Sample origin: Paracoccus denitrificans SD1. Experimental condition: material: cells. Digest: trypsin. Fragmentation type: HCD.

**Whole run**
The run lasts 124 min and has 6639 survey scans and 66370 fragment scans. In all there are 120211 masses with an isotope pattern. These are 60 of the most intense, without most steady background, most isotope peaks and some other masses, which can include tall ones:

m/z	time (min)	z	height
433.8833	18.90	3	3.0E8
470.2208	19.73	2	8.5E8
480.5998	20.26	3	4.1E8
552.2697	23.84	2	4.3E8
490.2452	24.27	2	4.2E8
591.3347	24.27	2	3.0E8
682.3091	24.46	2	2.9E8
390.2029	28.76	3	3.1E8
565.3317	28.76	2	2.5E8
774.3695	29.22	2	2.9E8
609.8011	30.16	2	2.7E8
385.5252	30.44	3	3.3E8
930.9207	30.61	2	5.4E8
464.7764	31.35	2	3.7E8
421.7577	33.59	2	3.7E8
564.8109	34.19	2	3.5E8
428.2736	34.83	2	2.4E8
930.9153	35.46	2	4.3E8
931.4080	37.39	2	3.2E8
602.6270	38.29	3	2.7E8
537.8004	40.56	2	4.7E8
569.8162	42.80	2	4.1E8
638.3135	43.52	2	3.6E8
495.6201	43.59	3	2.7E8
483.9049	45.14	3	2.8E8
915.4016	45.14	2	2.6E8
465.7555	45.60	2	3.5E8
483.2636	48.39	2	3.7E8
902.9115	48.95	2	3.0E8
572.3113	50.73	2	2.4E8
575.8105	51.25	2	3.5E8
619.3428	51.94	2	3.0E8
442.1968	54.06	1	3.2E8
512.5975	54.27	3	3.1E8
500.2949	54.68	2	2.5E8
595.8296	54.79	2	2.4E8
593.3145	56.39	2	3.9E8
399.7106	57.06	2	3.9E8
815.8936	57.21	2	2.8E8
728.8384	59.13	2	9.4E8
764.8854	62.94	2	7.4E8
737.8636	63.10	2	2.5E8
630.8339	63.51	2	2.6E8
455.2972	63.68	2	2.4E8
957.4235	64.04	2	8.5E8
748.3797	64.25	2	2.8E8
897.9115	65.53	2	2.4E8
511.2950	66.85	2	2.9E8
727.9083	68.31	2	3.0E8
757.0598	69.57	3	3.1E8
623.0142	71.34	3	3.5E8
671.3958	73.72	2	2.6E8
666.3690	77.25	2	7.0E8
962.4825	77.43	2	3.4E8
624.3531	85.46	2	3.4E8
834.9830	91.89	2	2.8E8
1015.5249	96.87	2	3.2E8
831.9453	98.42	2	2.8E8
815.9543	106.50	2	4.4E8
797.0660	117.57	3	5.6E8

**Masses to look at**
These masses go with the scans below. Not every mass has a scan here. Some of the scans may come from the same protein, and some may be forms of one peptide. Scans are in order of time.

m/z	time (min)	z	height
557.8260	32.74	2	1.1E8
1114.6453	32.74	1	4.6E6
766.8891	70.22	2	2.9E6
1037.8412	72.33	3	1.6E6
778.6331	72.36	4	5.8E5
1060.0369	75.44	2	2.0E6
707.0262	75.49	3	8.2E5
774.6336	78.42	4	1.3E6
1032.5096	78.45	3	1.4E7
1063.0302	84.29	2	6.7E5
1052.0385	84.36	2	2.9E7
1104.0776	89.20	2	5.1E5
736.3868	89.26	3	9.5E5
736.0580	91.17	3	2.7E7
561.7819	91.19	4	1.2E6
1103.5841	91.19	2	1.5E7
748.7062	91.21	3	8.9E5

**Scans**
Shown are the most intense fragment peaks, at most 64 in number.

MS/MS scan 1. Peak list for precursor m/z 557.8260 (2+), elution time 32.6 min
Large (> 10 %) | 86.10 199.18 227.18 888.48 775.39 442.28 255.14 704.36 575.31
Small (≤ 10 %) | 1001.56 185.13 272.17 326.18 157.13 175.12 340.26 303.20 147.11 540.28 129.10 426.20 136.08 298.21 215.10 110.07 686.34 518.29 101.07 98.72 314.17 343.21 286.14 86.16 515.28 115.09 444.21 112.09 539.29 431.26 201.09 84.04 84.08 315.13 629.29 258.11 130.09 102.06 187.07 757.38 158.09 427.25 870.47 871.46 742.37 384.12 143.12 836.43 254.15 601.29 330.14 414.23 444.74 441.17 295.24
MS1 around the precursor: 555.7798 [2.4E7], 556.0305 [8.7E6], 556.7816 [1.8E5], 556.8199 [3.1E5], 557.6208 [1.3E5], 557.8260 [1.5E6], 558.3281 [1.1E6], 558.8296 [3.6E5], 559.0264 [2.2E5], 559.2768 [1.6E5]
Peptide candidates:
#1 ILIAEGSQGVK (confidence 99%)
From: Pyruvate dehydrogenase E1 component subunit beta (Pden_3891, A1B8W3)
Annotation:
y1: 147.11
y3: 303.20
y4: 431.26
y5: 518.29
y6: 575.31
y7: 704.36
y8: 775.39
y9: 888.48
y9(2+): 444.74
y10: 1001.56
b2: 227.18
b3: 340.26
y1-18: 129.10
y1-17: 130.09
y4-17: 414.23
y7-18: 686.34
y8-18: 757.38
y9-18: 870.47
y9-17: 871.46
a2: 199.18
int(IA-28): 157.13
int(IA): 185.13
int(EG): 187.07
int(AE): 201.09
int(AEG): 258.11
int(LIA): 298.21
int(IAE): 314.17
int(GSQG): 330.14
int(LIAE): 427.25
E-18 immonium: 84.04
K-17 immonium: 84.08
L/I immonium: 86.10
Q immonium: 101.07
E immonium: 102.06

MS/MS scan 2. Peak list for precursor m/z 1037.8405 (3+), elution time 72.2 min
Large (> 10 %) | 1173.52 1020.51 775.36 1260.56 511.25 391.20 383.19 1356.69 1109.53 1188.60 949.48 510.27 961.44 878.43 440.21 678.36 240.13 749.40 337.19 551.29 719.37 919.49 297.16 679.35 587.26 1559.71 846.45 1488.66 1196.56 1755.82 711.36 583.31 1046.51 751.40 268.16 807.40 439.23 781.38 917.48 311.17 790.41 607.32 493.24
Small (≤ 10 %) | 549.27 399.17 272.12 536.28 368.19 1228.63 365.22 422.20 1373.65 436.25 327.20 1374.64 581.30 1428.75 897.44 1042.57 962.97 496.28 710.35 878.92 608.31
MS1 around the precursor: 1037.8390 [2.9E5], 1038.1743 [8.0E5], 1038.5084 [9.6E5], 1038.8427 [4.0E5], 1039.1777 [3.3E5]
Peptide candidates:
#1 AEAPAAPAQAAAPAPAPVADLSPDWPEGTPM[Oxidation]K (confidence 99%)
From: Pyruvate dehydrogenase E1 component subunit beta (Pden_3891, A1B8W3)
Annotation:
y3: 391.20
y5: 549.27
y7: 775.36
y8: 961.44
y10: 1173.52
y10(2+): 587.26
y11: 1260.56
y12: 1373.65
y13: 1488.66
y14: 1559.71
y16: 1755.82
y20(2+): 1046.51
b3: 272.12
b5: 440.21
b6: 511.25
b7: 608.31
b8: 679.35
b9: 807.40
b10: 878.43
b11: 949.48
b12: 1020.51
b14: 1188.60
b16: 1356.69
y3-64: 327.20
y7-64: 711.36
y8-64: 897.44
y10-64: 1109.53
y11-64: 1196.56
b5-18: 422.20
b6-18: 493.24
int(APA): 240.13
int(APV): 268.16
int(PAQ): 297.16
int(APAA): 311.17
int(PAAP): 337.19
int(PAPV): 365.22
int(APAQ): 368.19
int(PVAD): 383.19
int(PDW): 399.17
int(PAPVA): 436.25
int(PAQAA): 439.23
int(PVADL): 496.28
int(PAQAAA): 510.27
int(PAAPAQ): 536.28
int(PVADLS): 583.31

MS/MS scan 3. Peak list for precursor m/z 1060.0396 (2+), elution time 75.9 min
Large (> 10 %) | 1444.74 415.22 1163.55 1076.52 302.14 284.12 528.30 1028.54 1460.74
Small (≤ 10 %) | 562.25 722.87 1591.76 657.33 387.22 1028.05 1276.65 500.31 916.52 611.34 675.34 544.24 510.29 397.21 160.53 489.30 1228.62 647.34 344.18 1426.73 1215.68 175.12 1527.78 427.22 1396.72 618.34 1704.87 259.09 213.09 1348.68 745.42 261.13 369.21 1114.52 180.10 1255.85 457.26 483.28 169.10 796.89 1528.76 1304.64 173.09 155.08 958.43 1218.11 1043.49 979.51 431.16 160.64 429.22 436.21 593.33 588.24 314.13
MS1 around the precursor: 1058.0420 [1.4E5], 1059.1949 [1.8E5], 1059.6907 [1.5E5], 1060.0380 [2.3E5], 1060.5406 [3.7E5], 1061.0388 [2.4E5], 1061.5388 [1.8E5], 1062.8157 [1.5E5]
Peptide candidates:
#1 ATEILM[Oxidation]PALSPTMEEGTLAK (confidence 99%)
From: Pyruvate dehydrogenase E1 component subunit beta (Pden_3891, A1B8W3)
Annotation:
y5: 489.30
y6: 618.34
y10: 1076.52
y11: 1163.55
y12: 1276.65
y14: 1444.74
y14(2+): 722.87
y15: 1591.76
y16: 1704.87
b2: 173.09
b3: 302.14
b4: 415.22
b5: 528.30
b6: 675.34
y14-18: 1426.73
b2-18: 155.08
b3-18: 284.12
b4-18: 397.21
b5-18: 510.29
b6-64: 611.34
b6-18: 657.33
a4: 387.22
a5: 500.31
a6: 647.34
int(PA): 169.10
int(EE): 259.09
int(LM[Oxidation]): 261.13
int(TEI): 344.18
int(PALS): 369.21
int(LM[Oxidation]PA): 429.22
int(TEIL): 457.26

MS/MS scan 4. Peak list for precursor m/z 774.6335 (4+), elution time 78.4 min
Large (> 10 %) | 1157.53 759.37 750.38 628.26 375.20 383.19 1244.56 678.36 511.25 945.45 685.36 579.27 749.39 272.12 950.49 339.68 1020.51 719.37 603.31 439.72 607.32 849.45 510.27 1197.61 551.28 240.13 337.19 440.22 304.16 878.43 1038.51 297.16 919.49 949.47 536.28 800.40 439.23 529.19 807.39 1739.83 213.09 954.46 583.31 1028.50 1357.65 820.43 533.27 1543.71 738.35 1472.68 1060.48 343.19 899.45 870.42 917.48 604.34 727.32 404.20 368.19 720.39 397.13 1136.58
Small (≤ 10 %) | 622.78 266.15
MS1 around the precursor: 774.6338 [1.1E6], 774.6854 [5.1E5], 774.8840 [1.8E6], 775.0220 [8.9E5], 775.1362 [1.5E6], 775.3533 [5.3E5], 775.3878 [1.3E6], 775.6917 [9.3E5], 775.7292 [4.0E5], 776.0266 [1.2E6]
Against scan 2, this peptide measures about 15.99 Da lighter. Recurring here: scan 2's b3, b5, b6, b9, b10, b11 and b12. Moved by the same mass: that scan's y3 to 375.20, y5 to 533.27, y7 to 759.37, y8 to 945.45, y10 to 1157.53.
Peptide candidates:
#1 AEAPAAPAQAAAPAPAPVADLSPDWPEGTPMK (confidence 99%)
From: Pyruvate dehydrogenase E1 component subunit beta (Pden_3891, A1B8W3)
Annotation:
y3: 375.20
y5: 533.27
y7: 759.37
y8: 945.45
y9: 1060.48
y10: 1157.53
y10(2+): 579.27
y11: 1244.56
y11(2+): 622.78
y12: 1357.65
y13: 1472.68
y14: 1543.71
y16: 1739.83
y16(2+): 870.42
y18(2+): 954.46
y20(2+): 1038.51
b3: 272.12
b5: 440.22
b6: 511.25
b9: 807.39
b10: 878.43
b11: 949.47
b12: 1020.51
int(PD): 213.09
int(APA): 240.13
int(PAP): 266.15
int(PAQ): 297.16
int(PAAP): 337.19
int(APAQ): 368.19
int(PVAD): 383.19
int(PAQAA): 439.23
int(PAQAAA): 510.27
int(PAAPAQ): 536.28
int(PAPVAD): 551.28
int(PVADLS): 583.31
Further peaks fit a co-eluting peptide: VLWSLHTMTGAVEVDPQVADR [z=3] - y6 685.36, y8 899.45, y9 1028.50, b11 1197.61

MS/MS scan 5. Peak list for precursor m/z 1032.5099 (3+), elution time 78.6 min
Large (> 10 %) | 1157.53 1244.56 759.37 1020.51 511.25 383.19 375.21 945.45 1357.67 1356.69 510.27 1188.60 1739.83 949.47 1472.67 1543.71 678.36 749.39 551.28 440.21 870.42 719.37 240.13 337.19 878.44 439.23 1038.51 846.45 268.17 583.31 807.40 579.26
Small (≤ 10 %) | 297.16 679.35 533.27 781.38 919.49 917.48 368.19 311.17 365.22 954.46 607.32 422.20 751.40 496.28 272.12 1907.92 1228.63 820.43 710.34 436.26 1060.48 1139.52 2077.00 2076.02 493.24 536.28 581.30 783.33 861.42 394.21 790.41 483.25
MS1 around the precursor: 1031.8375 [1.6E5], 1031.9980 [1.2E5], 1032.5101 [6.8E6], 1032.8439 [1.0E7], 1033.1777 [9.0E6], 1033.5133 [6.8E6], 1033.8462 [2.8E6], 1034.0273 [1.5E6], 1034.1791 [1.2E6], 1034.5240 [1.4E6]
The same neutral mass as scan 4, at another charge and at about the same time. Recurring here: that scan's y10(2+), y11, y13, y14, y16, y16(2+), y18(2+) and y20(2+).
Peptide candidates:
#1 AEAPAAPAQAAAPAPAPVADLSPDWPEGTPMK (confidence 99%)
From: Pyruvate dehydrogenase E1 component subunit beta (Pden_3891, A1B8W3)
Annotation:
y3: 375.21
y5: 533.27
y7: 759.37
y8: 945.45
y9: 1060.48
y10: 1157.53
y10(2+): 579.26
y11: 1244.56
y13: 1472.67
y14: 1543.71
y16: 1739.83
y16(2+): 870.42
y18: 1907.92
y18(2+): 954.46
y20: 2076.02
y20(2+): 1038.51
b3: 272.12
b5: 440.21
b6: 511.25
b9: 807.40
b10: 878.44
b11: 949.47
b12: 1020.51
b14: 1188.60
b16: 1356.69
y10-18: 1139.52
b5-18: 422.20
b6-18: 493.24
a6: 483.25
int(APA): 240.13
int(APV): 268.17
int(PAQ): 297.16
int(APAA): 311.17
int(PAAP): 337.19
int(PAPV): 365.22
int(APAQ): 368.19
int(PVAD): 383.19
int(PAPVA): 436.26
int(PAQAA): 439.23
int(PVADL): 496.28
int(PAQAAA): 510.27
int(PAAPAQ): 536.28
int(PAPVAD): 551.28
int(PVADLS): 583.31

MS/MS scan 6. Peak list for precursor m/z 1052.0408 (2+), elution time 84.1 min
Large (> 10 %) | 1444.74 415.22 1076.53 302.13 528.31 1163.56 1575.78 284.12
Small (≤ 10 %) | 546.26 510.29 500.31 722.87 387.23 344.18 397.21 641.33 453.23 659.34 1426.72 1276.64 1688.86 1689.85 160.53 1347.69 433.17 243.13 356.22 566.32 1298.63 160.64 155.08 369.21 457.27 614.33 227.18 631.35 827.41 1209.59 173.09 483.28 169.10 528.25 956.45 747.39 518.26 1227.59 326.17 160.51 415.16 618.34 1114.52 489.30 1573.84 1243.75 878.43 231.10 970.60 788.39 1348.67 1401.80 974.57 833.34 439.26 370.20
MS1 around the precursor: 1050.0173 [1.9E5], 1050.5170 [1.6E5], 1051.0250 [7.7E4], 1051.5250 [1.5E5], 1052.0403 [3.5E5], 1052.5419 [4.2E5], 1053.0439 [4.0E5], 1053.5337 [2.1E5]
Compared with scan 3, this peptide measures about 16.00 Da lighter. Recurring here: that scan's b5, y5, y6, y10, y11, y12, y14 and y14(2+). Shifted by that mass: that scan's b6 to 659.34, y15 to 1575.78, y16 to 1688.86.
Peptide candidates:
#1 ATEILMPALSPTMEEGTLAK (confidence 99%)
From: Pyruvate dehydrogenase E1 component subunit beta (Pden_3891, A1B8W3)
Annotation:
y5: 489.30
y6: 618.34
y7: 747.39
y8: 878.43
y10: 1076.53
y11: 1163.56
y12: 1276.64
y13: 1347.69
y14: 1444.74
y14(2+): 722.87
y15: 1575.78
y15(2+): 788.39
y16: 1688.86
b2: 173.09
b3: 302.13
b4: 415.22
b5: 528.31
b6: 659.34
y14-18: 1426.72
b2-18: 155.08
b3-18: 284.12
b4-18: 397.21
b5-18: 510.29
b6-18: 641.33
a4: 387.23
a5: 500.31
a6: 631.35
int(PA): 169.10
int(IL): 227.18
int(TE): 231.10
int(EI): 243.13
int(TEI-18): 326.17
int(TEI): 344.18
int(EIL): 356.22
int(PALS): 369.21
int(TEIL): 457.27

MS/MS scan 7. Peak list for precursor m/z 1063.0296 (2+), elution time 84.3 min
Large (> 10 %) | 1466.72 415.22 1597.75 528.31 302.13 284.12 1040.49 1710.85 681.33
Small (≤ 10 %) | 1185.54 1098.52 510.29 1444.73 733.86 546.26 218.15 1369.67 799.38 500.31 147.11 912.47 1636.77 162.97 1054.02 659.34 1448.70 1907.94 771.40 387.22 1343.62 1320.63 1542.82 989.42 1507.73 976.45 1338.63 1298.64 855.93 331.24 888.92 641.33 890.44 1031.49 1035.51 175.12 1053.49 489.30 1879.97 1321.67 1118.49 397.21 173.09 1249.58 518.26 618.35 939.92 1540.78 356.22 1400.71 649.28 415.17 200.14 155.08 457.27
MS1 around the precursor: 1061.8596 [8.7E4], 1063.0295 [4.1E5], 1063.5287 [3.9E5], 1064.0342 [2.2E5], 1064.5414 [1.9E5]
Compared with scan 6, the neutral mass is about 21.98 Da heavier. Shared peaks include that scan's b2, b3, b4, b5, b6, y5 and y6. Moved by the same mass: scan 6's y10 to 1098.52, y11 to 1185.54, y12 to 1298.64, y13 to 1369.67, y14 to 1466.72.
Peptide candidates:
#1 ATEILMPALSPTMEEGTLAK, carrying a sodium ion in place of a proton (+21.982 Da) at an undetermined site (confidence 90%)
From: Pyruvate dehydrogenase E1 component subunit beta (Pden_3891, A1B8W3)
Annotation:
y1: 147.11
y2: 218.15
y3: 331.24
y5: 489.30
y6: 618.35
y10: 1098.52
y11: 1185.54
y12: 1298.64
y13: 1369.67
y14: 1466.72
y14(2+): 733.86
y15: 1597.75
y15(2+): 799.38
y16: 1710.85
y16(2+): 855.93
y17(2+): 912.47
b2: 173.09
b3: 302.13
b4: 415.22
b5: 528.31
b6: 659.34
b14: 1507.73
b15: 1636.77
b18: 1907.94
y2-18: 200.14
y14-18: 1448.70
b2-18: 155.08
b3-18: 284.12
b4-18: 397.21
b5-18: 510.29
b6-18: 641.33
a4: 387.22
a5: 500.31
precursor-18(2+): 1054.02
int(EIL): 356.22
int(TEIL): 457.27

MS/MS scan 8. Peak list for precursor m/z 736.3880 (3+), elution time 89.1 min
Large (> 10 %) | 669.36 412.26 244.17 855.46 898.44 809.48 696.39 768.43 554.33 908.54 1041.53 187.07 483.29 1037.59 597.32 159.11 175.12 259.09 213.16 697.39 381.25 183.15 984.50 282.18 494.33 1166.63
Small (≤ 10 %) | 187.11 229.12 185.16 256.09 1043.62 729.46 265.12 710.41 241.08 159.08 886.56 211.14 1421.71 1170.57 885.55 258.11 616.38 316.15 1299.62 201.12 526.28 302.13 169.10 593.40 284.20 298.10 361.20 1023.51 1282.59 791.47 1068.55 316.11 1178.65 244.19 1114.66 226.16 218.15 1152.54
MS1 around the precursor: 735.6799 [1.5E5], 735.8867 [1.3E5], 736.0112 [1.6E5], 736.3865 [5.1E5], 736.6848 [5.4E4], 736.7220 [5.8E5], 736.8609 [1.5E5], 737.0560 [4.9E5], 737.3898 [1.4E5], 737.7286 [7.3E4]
Peptide candidates:
#1 VN[Deamidated]TPIAVLVEEGESVDAAPAPK (confidence 95%)
From: Pyruvate dehydrogenase E1 component subunit beta (Pden_3891, A1B8W3)
Annotation:
y2: 244.17
y4: 412.26
y5: 483.29
y6: 554.33
y7: 669.36
y8: 768.43
y9: 855.46
y10: 984.50
y11: 1041.53
y12: 1170.57
y13: 1299.62
b3: 316.15
b5: 526.28
b6: 597.32
b7: 696.39
b8: 809.48
b9: 908.54
b10: 1037.59
b11: 1166.63
y2-18: 226.16
y11-18: 1023.51
y12-18: 1152.54
y13-17: 1282.59
b8-18: 791.47
b14-18: 1421.71
a2: 187.11
int(EG-28): 159.08
int(AP): 169.10
int(PI-28): 183.15
int(VL-28): 185.16
int(EG): 187.07
int(VE-28): 201.12
int(PI): 211.14
int(VL): 213.16
int(VE): 229.12
int(EE-18): 241.08
int(DAA): 258.11
int(EE): 259.09
int(PIA): 282.18
int(IAV): 284.20
int(EEG-18): 298.10
int(SVD): 302.13
int(EEG): 316.11
int(PIAV): 381.25
int(PIAVL): 494.33
int(PIAVLV): 593.40

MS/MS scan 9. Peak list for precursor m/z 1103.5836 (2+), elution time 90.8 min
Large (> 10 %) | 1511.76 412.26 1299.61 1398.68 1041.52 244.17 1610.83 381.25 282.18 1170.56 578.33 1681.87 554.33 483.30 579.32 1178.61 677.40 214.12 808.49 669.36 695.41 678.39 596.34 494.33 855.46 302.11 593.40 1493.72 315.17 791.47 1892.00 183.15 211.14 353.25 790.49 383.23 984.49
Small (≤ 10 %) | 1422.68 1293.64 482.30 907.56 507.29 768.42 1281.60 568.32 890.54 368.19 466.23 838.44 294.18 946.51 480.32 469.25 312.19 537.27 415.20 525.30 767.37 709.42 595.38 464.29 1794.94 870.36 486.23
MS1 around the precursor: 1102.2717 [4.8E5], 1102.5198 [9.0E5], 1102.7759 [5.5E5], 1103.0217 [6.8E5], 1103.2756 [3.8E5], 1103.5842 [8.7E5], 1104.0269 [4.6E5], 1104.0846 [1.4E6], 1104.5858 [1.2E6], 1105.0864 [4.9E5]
Compared with scan 8, the neutral mass is about 0.99 Da lighter. Shared peaks include scan 8's y5, y6, y7, y8, y9, y11, y12 and y13. Shifted by that mass: that scan's b3 to 315.17, b5 to 525.30, b6 to 596.34, b7 to 695.41, b8 to 808.49.
Peptide candidates:
#1 VNTPIAVLVEEGESVDAAPAPK (confidence 99%)
From: Pyruvate dehydrogenase E1 component subunit beta (Pden_3891, A1B8W3)
Annotation:
y2: 244.17
y4: 412.26
y5: 483.30
y6: 554.33
y7: 669.36
y8: 768.42
y9: 855.46
y11: 1041.52
y12: 1170.56
y13: 1299.61
y14: 1398.68
y15: 1511.76
y16: 1610.83
y17: 1681.87
y19(2+): 946.51
b2: 214.12
b3: 315.17
b5: 525.30
b6: 596.34
b7: 695.41
b8: 808.49
b9: 907.56
y9-17: 838.44
y13-18: 1281.60
b5-18: 507.29
b6-18: 578.33
b6-17: 579.32
b7-18: 677.40
b7-17: 678.39
b8-18: 790.49
b8-17: 791.47
int(PI-28): 183.15
int(PI): 211.14
int(PIA): 282.18
int(TPI-18): 294.18
int(TPI): 312.19
int(PIAV): 381.25
int(TPIA): 383.23
int(PIAVL): 494.33
int(PIAVLV): 593.40

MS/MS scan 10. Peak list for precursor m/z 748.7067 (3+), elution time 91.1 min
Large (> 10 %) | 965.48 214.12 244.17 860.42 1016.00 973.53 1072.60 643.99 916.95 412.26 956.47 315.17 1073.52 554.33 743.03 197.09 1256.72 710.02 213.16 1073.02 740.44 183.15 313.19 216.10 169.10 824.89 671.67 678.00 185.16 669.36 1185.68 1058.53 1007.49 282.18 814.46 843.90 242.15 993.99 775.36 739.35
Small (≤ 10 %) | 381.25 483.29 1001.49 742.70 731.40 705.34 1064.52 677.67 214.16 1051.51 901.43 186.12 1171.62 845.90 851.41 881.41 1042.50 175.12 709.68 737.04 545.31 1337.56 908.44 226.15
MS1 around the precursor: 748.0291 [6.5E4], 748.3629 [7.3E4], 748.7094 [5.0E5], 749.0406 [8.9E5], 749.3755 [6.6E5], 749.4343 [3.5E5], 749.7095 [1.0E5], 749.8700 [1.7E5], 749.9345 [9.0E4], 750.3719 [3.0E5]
Against scan 9, this peptide measures about 37.95 Da heavier. Shared peaks include that scan's b2, b3, y2, y4, y5, y6 and y7. Shifted by that mass, divided by the ion's charge: scan 9's y13 to 1337.56, y19(2+) to 965.48.
Peptide candidates:
#1 VNTPIAVLVEEGESVDAAPAPK plus a calcium ion in place of two protons (+37.947 Da), site not determined (confidence 90%)
From: Pyruvate dehydrogenase E1 component subunit beta (Pden_3891, A1B8W3)
Annotation:
y2: 244.17
y4: 412.26
y5: 483.29
y5(2+): 242.15
y6: 554.33
y7: 669.36
y13: 1337.56
y15(2+): 775.36
y16(2+): 824.89
y17(2+): 860.42
y18(2+): 916.95
y19(2+): 965.48
y19(3+): 643.99
y20(2+): 1016.00
y20(3+): 677.67
y21(2+): 1073.02
b2: 214.12
b3: 315.17
y2-18: 226.15
y17-18(2+): 851.41
y18-17(2+): 908.44
y19-18(2+): 956.47
y20-17(2+): 1007.49
y21-17(2+): 1064.52
b2-17: 197.09
a2: 186.12
precursor-18(3+): 742.70
precursor-17(3+): 743.03
int(AP): 169.10
int(VL-28): 185.16
int(VL): 213.16
int(NT): 216.10
int(PIA): 282.18
int(PIAV): 381.25
y20(3+)+i: 678.00
y21(2+)+i: 1073.52

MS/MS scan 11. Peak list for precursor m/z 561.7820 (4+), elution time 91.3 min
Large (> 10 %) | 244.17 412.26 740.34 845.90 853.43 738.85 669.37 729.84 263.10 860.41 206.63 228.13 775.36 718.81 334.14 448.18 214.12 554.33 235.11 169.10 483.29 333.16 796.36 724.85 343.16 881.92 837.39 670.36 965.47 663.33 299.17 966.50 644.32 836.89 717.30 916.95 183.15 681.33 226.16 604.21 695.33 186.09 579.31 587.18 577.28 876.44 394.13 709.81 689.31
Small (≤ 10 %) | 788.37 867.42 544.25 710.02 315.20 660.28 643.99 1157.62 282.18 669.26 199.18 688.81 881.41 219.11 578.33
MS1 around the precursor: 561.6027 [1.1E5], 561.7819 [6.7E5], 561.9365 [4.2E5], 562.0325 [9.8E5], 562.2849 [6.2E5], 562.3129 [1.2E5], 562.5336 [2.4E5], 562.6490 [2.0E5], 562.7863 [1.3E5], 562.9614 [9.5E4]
Same neutral mass as scan 10, at another charge and at about the same time. Recurring here: scan 10's y2, y4, y5, y6, y15(2+), y17(2+), y18(2+) and y19(2+).
Peptide candidates:
#1 VNTPIAVLVEEGESVDAAPAPK with a calcium ion in place of two protons (+37.947 Da); the site is not settled (confidence 90%)
From: Pyruvate dehydrogenase E1 component subunit beta (Pden_3891, A1B8W3)
Annotation:
y2: 244.17
y3: 315.20
y4: 412.26
y4(2+): 206.63
y5: 483.29
y6: 554.33
y14(2+): 718.81
y15(2+): 775.36
y17(2+): 860.41
y18(2+): 916.95
y19(2+): 965.47
b2: 214.12
y2-18: 226.16
y13-18(2+): 660.28
y14-18(2+): 709.81
b6-18: 578.33
b6-17: 579.31
int(PIA): 282.18

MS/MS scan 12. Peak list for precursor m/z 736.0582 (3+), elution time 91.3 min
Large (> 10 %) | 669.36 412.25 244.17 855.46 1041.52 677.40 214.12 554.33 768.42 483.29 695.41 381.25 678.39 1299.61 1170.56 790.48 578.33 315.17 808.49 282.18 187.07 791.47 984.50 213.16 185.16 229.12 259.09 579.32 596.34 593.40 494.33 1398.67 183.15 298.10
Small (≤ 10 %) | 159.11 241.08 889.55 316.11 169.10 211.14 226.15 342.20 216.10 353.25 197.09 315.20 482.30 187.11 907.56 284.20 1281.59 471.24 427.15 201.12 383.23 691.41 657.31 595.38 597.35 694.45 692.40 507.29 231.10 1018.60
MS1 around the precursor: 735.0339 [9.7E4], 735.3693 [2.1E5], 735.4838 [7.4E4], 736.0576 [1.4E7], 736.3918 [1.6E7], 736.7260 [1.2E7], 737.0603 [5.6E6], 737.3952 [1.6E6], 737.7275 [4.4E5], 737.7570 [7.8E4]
The same neutral mass as scan 9, in a different charge state and at about the same time. Recurring here: that scan's y6, y7, y8, y9, y11, y12, y13 and y14.
Peptide candidates:
#1 VNTPIAVLVEEGESVDAAPAPK (confidence 99%)
From: Pyruvate dehydrogenase E1 component subunit beta (Pden_3891, A1B8W3)
Annotation:
y2: 244.17
y3: 315.20
y4: 412.25
y5: 483.29
y6: 554.33
y7: 669.36
y8: 768.42
y9: 855.46
y10: 984.50
y11: 1041.52
y12: 1170.56
y13: 1299.61
y14: 1398.67
b2: 214.12
b3: 315.17
b6: 596.34
b7: 695.41
b8: 808.49
b9: 907.56
y2-18: 226.15
y13-18: 1281.59
b2-17: 197.09
b5-18: 507.29
b6-18: 578.33
b6-17: 579.32
b7-18: 677.40
b8-18: 790.48
b8-17: 791.47
b9-18: 889.55
int(SV-28): 159.11
int(AP): 169.10
int(PI-28): 183.15
int(VL-28): 185.16
int(EG): 187.07
int(SV): 187.11
int(VE-28): 201.12
int(PI): 211.14
int(VL): 213.16
int(NT): 216.10
int(VE): 229.12
int(EE-28): 231.10
int(EE-18): 241.08
int(EE): 259.09
int(PIA): 282.18
int(IAV): 284.20
int(EEG-18): 298.10
int(EEG): 316.11
int(LVE): 342.20
int(PIAV): 381.25
int(TPIA): 383.23
int(LVEE): 471.24
int(PIAVL): 494.33
int(PIAVLV): 593.40

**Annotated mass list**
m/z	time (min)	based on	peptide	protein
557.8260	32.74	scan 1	ILIAEGSQGVK	Pyruvate dehydrogenase E1 component subunit beta (A1B8W3)
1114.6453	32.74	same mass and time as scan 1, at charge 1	ILIAEGSQGVK	Pyruvate dehydrogenase E1 component subunit beta (A1B8W3)
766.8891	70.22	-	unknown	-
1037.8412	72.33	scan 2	AEAPAAPAQAAAPAPAPVADLSPDWPEGTPM[Oxidation]K	Pyruvate dehydrogenase E1 component subunit beta (A1B8W3)
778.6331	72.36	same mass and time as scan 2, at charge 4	AEAPAAPAQAAAPAPAPVADLSPDWPEGTPM[Oxidation]K	Pyruvate dehydrogenase E1 component subunit beta (A1B8W3)
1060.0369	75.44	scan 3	ATEILM[Oxidation]PALSPTMEEGTLAK	Pyruvate dehydrogenase E1 component subunit beta (A1B8W3)
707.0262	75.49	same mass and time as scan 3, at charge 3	ATEILM[Oxidation]PALSPTMEEGTLAK	Pyruvate dehydrogenase E1 component subunit beta (A1B8W3)
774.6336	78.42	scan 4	AEAPAAPAQAAAPAPAPVADLSPDWPEGTPMK	Pyruvate dehydrogenase E1 component subunit beta (A1B8W3)
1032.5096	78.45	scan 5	AEAPAAPAQAAAPAPAPVADLSPDWPEGTPMK	Pyruvate dehydrogenase E1 component subunit beta (A1B8W3)
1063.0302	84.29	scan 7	ATEILMPALSPTMEEGTLAK + a sodium ion in place of a proton (+21.982 Da) (site open)	Pyruvate dehydrogenase E1 component subunit beta (A1B8W3)
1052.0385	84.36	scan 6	ATEILMPALSPTMEEGTLAK	Pyruvate dehydrogenase E1 component subunit beta (A1B8W3)
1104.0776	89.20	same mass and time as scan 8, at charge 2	VN[Deamidated]TPIAVLVEEGESVDAAPAPK	Pyruvate dehydrogenase E1 component subunit beta (A1B8W3)
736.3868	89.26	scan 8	VN[Deamidated]TPIAVLVEEGESVDAAPAPK	Pyruvate dehydrogenase E1 component subunit beta (A1B8W3)
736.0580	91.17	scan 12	VNTPIAVLVEEGESVDAAPAPK	Pyruvate dehydrogenase E1 component subunit beta (A1B8W3)
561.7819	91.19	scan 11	VNTPIAVLVEEGESVDAAPAPK with a calcium ion in place of two protons (+37.947 Da); the site is not settled	Pyruvate dehydrogenase E1 component subunit beta (A1B8W3)
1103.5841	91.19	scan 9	VNTPIAVLVEEGESVDAAPAPK	Pyruvate dehydrogenase E1 component subunit beta (A1B8W3)
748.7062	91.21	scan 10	VNTPIAVLVEEGESVDAAPAPK, carrying a calcium ion in place of two protons (+37.947 Da) at an undetermined site	Pyruvate dehydrogenase E1 component subunit beta (A1B8W3)

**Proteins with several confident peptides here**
- Scans 1, 2, 3, 4, 5, 6, 7, 8, 9, 10, 11 and 12: 4 peptides of Pyruvate dehydrogenase E1 component subunit beta (Pden_3891, A1B8W3). These scans cover residues 2-21, 59-91 and 101-132 of its 456 residues.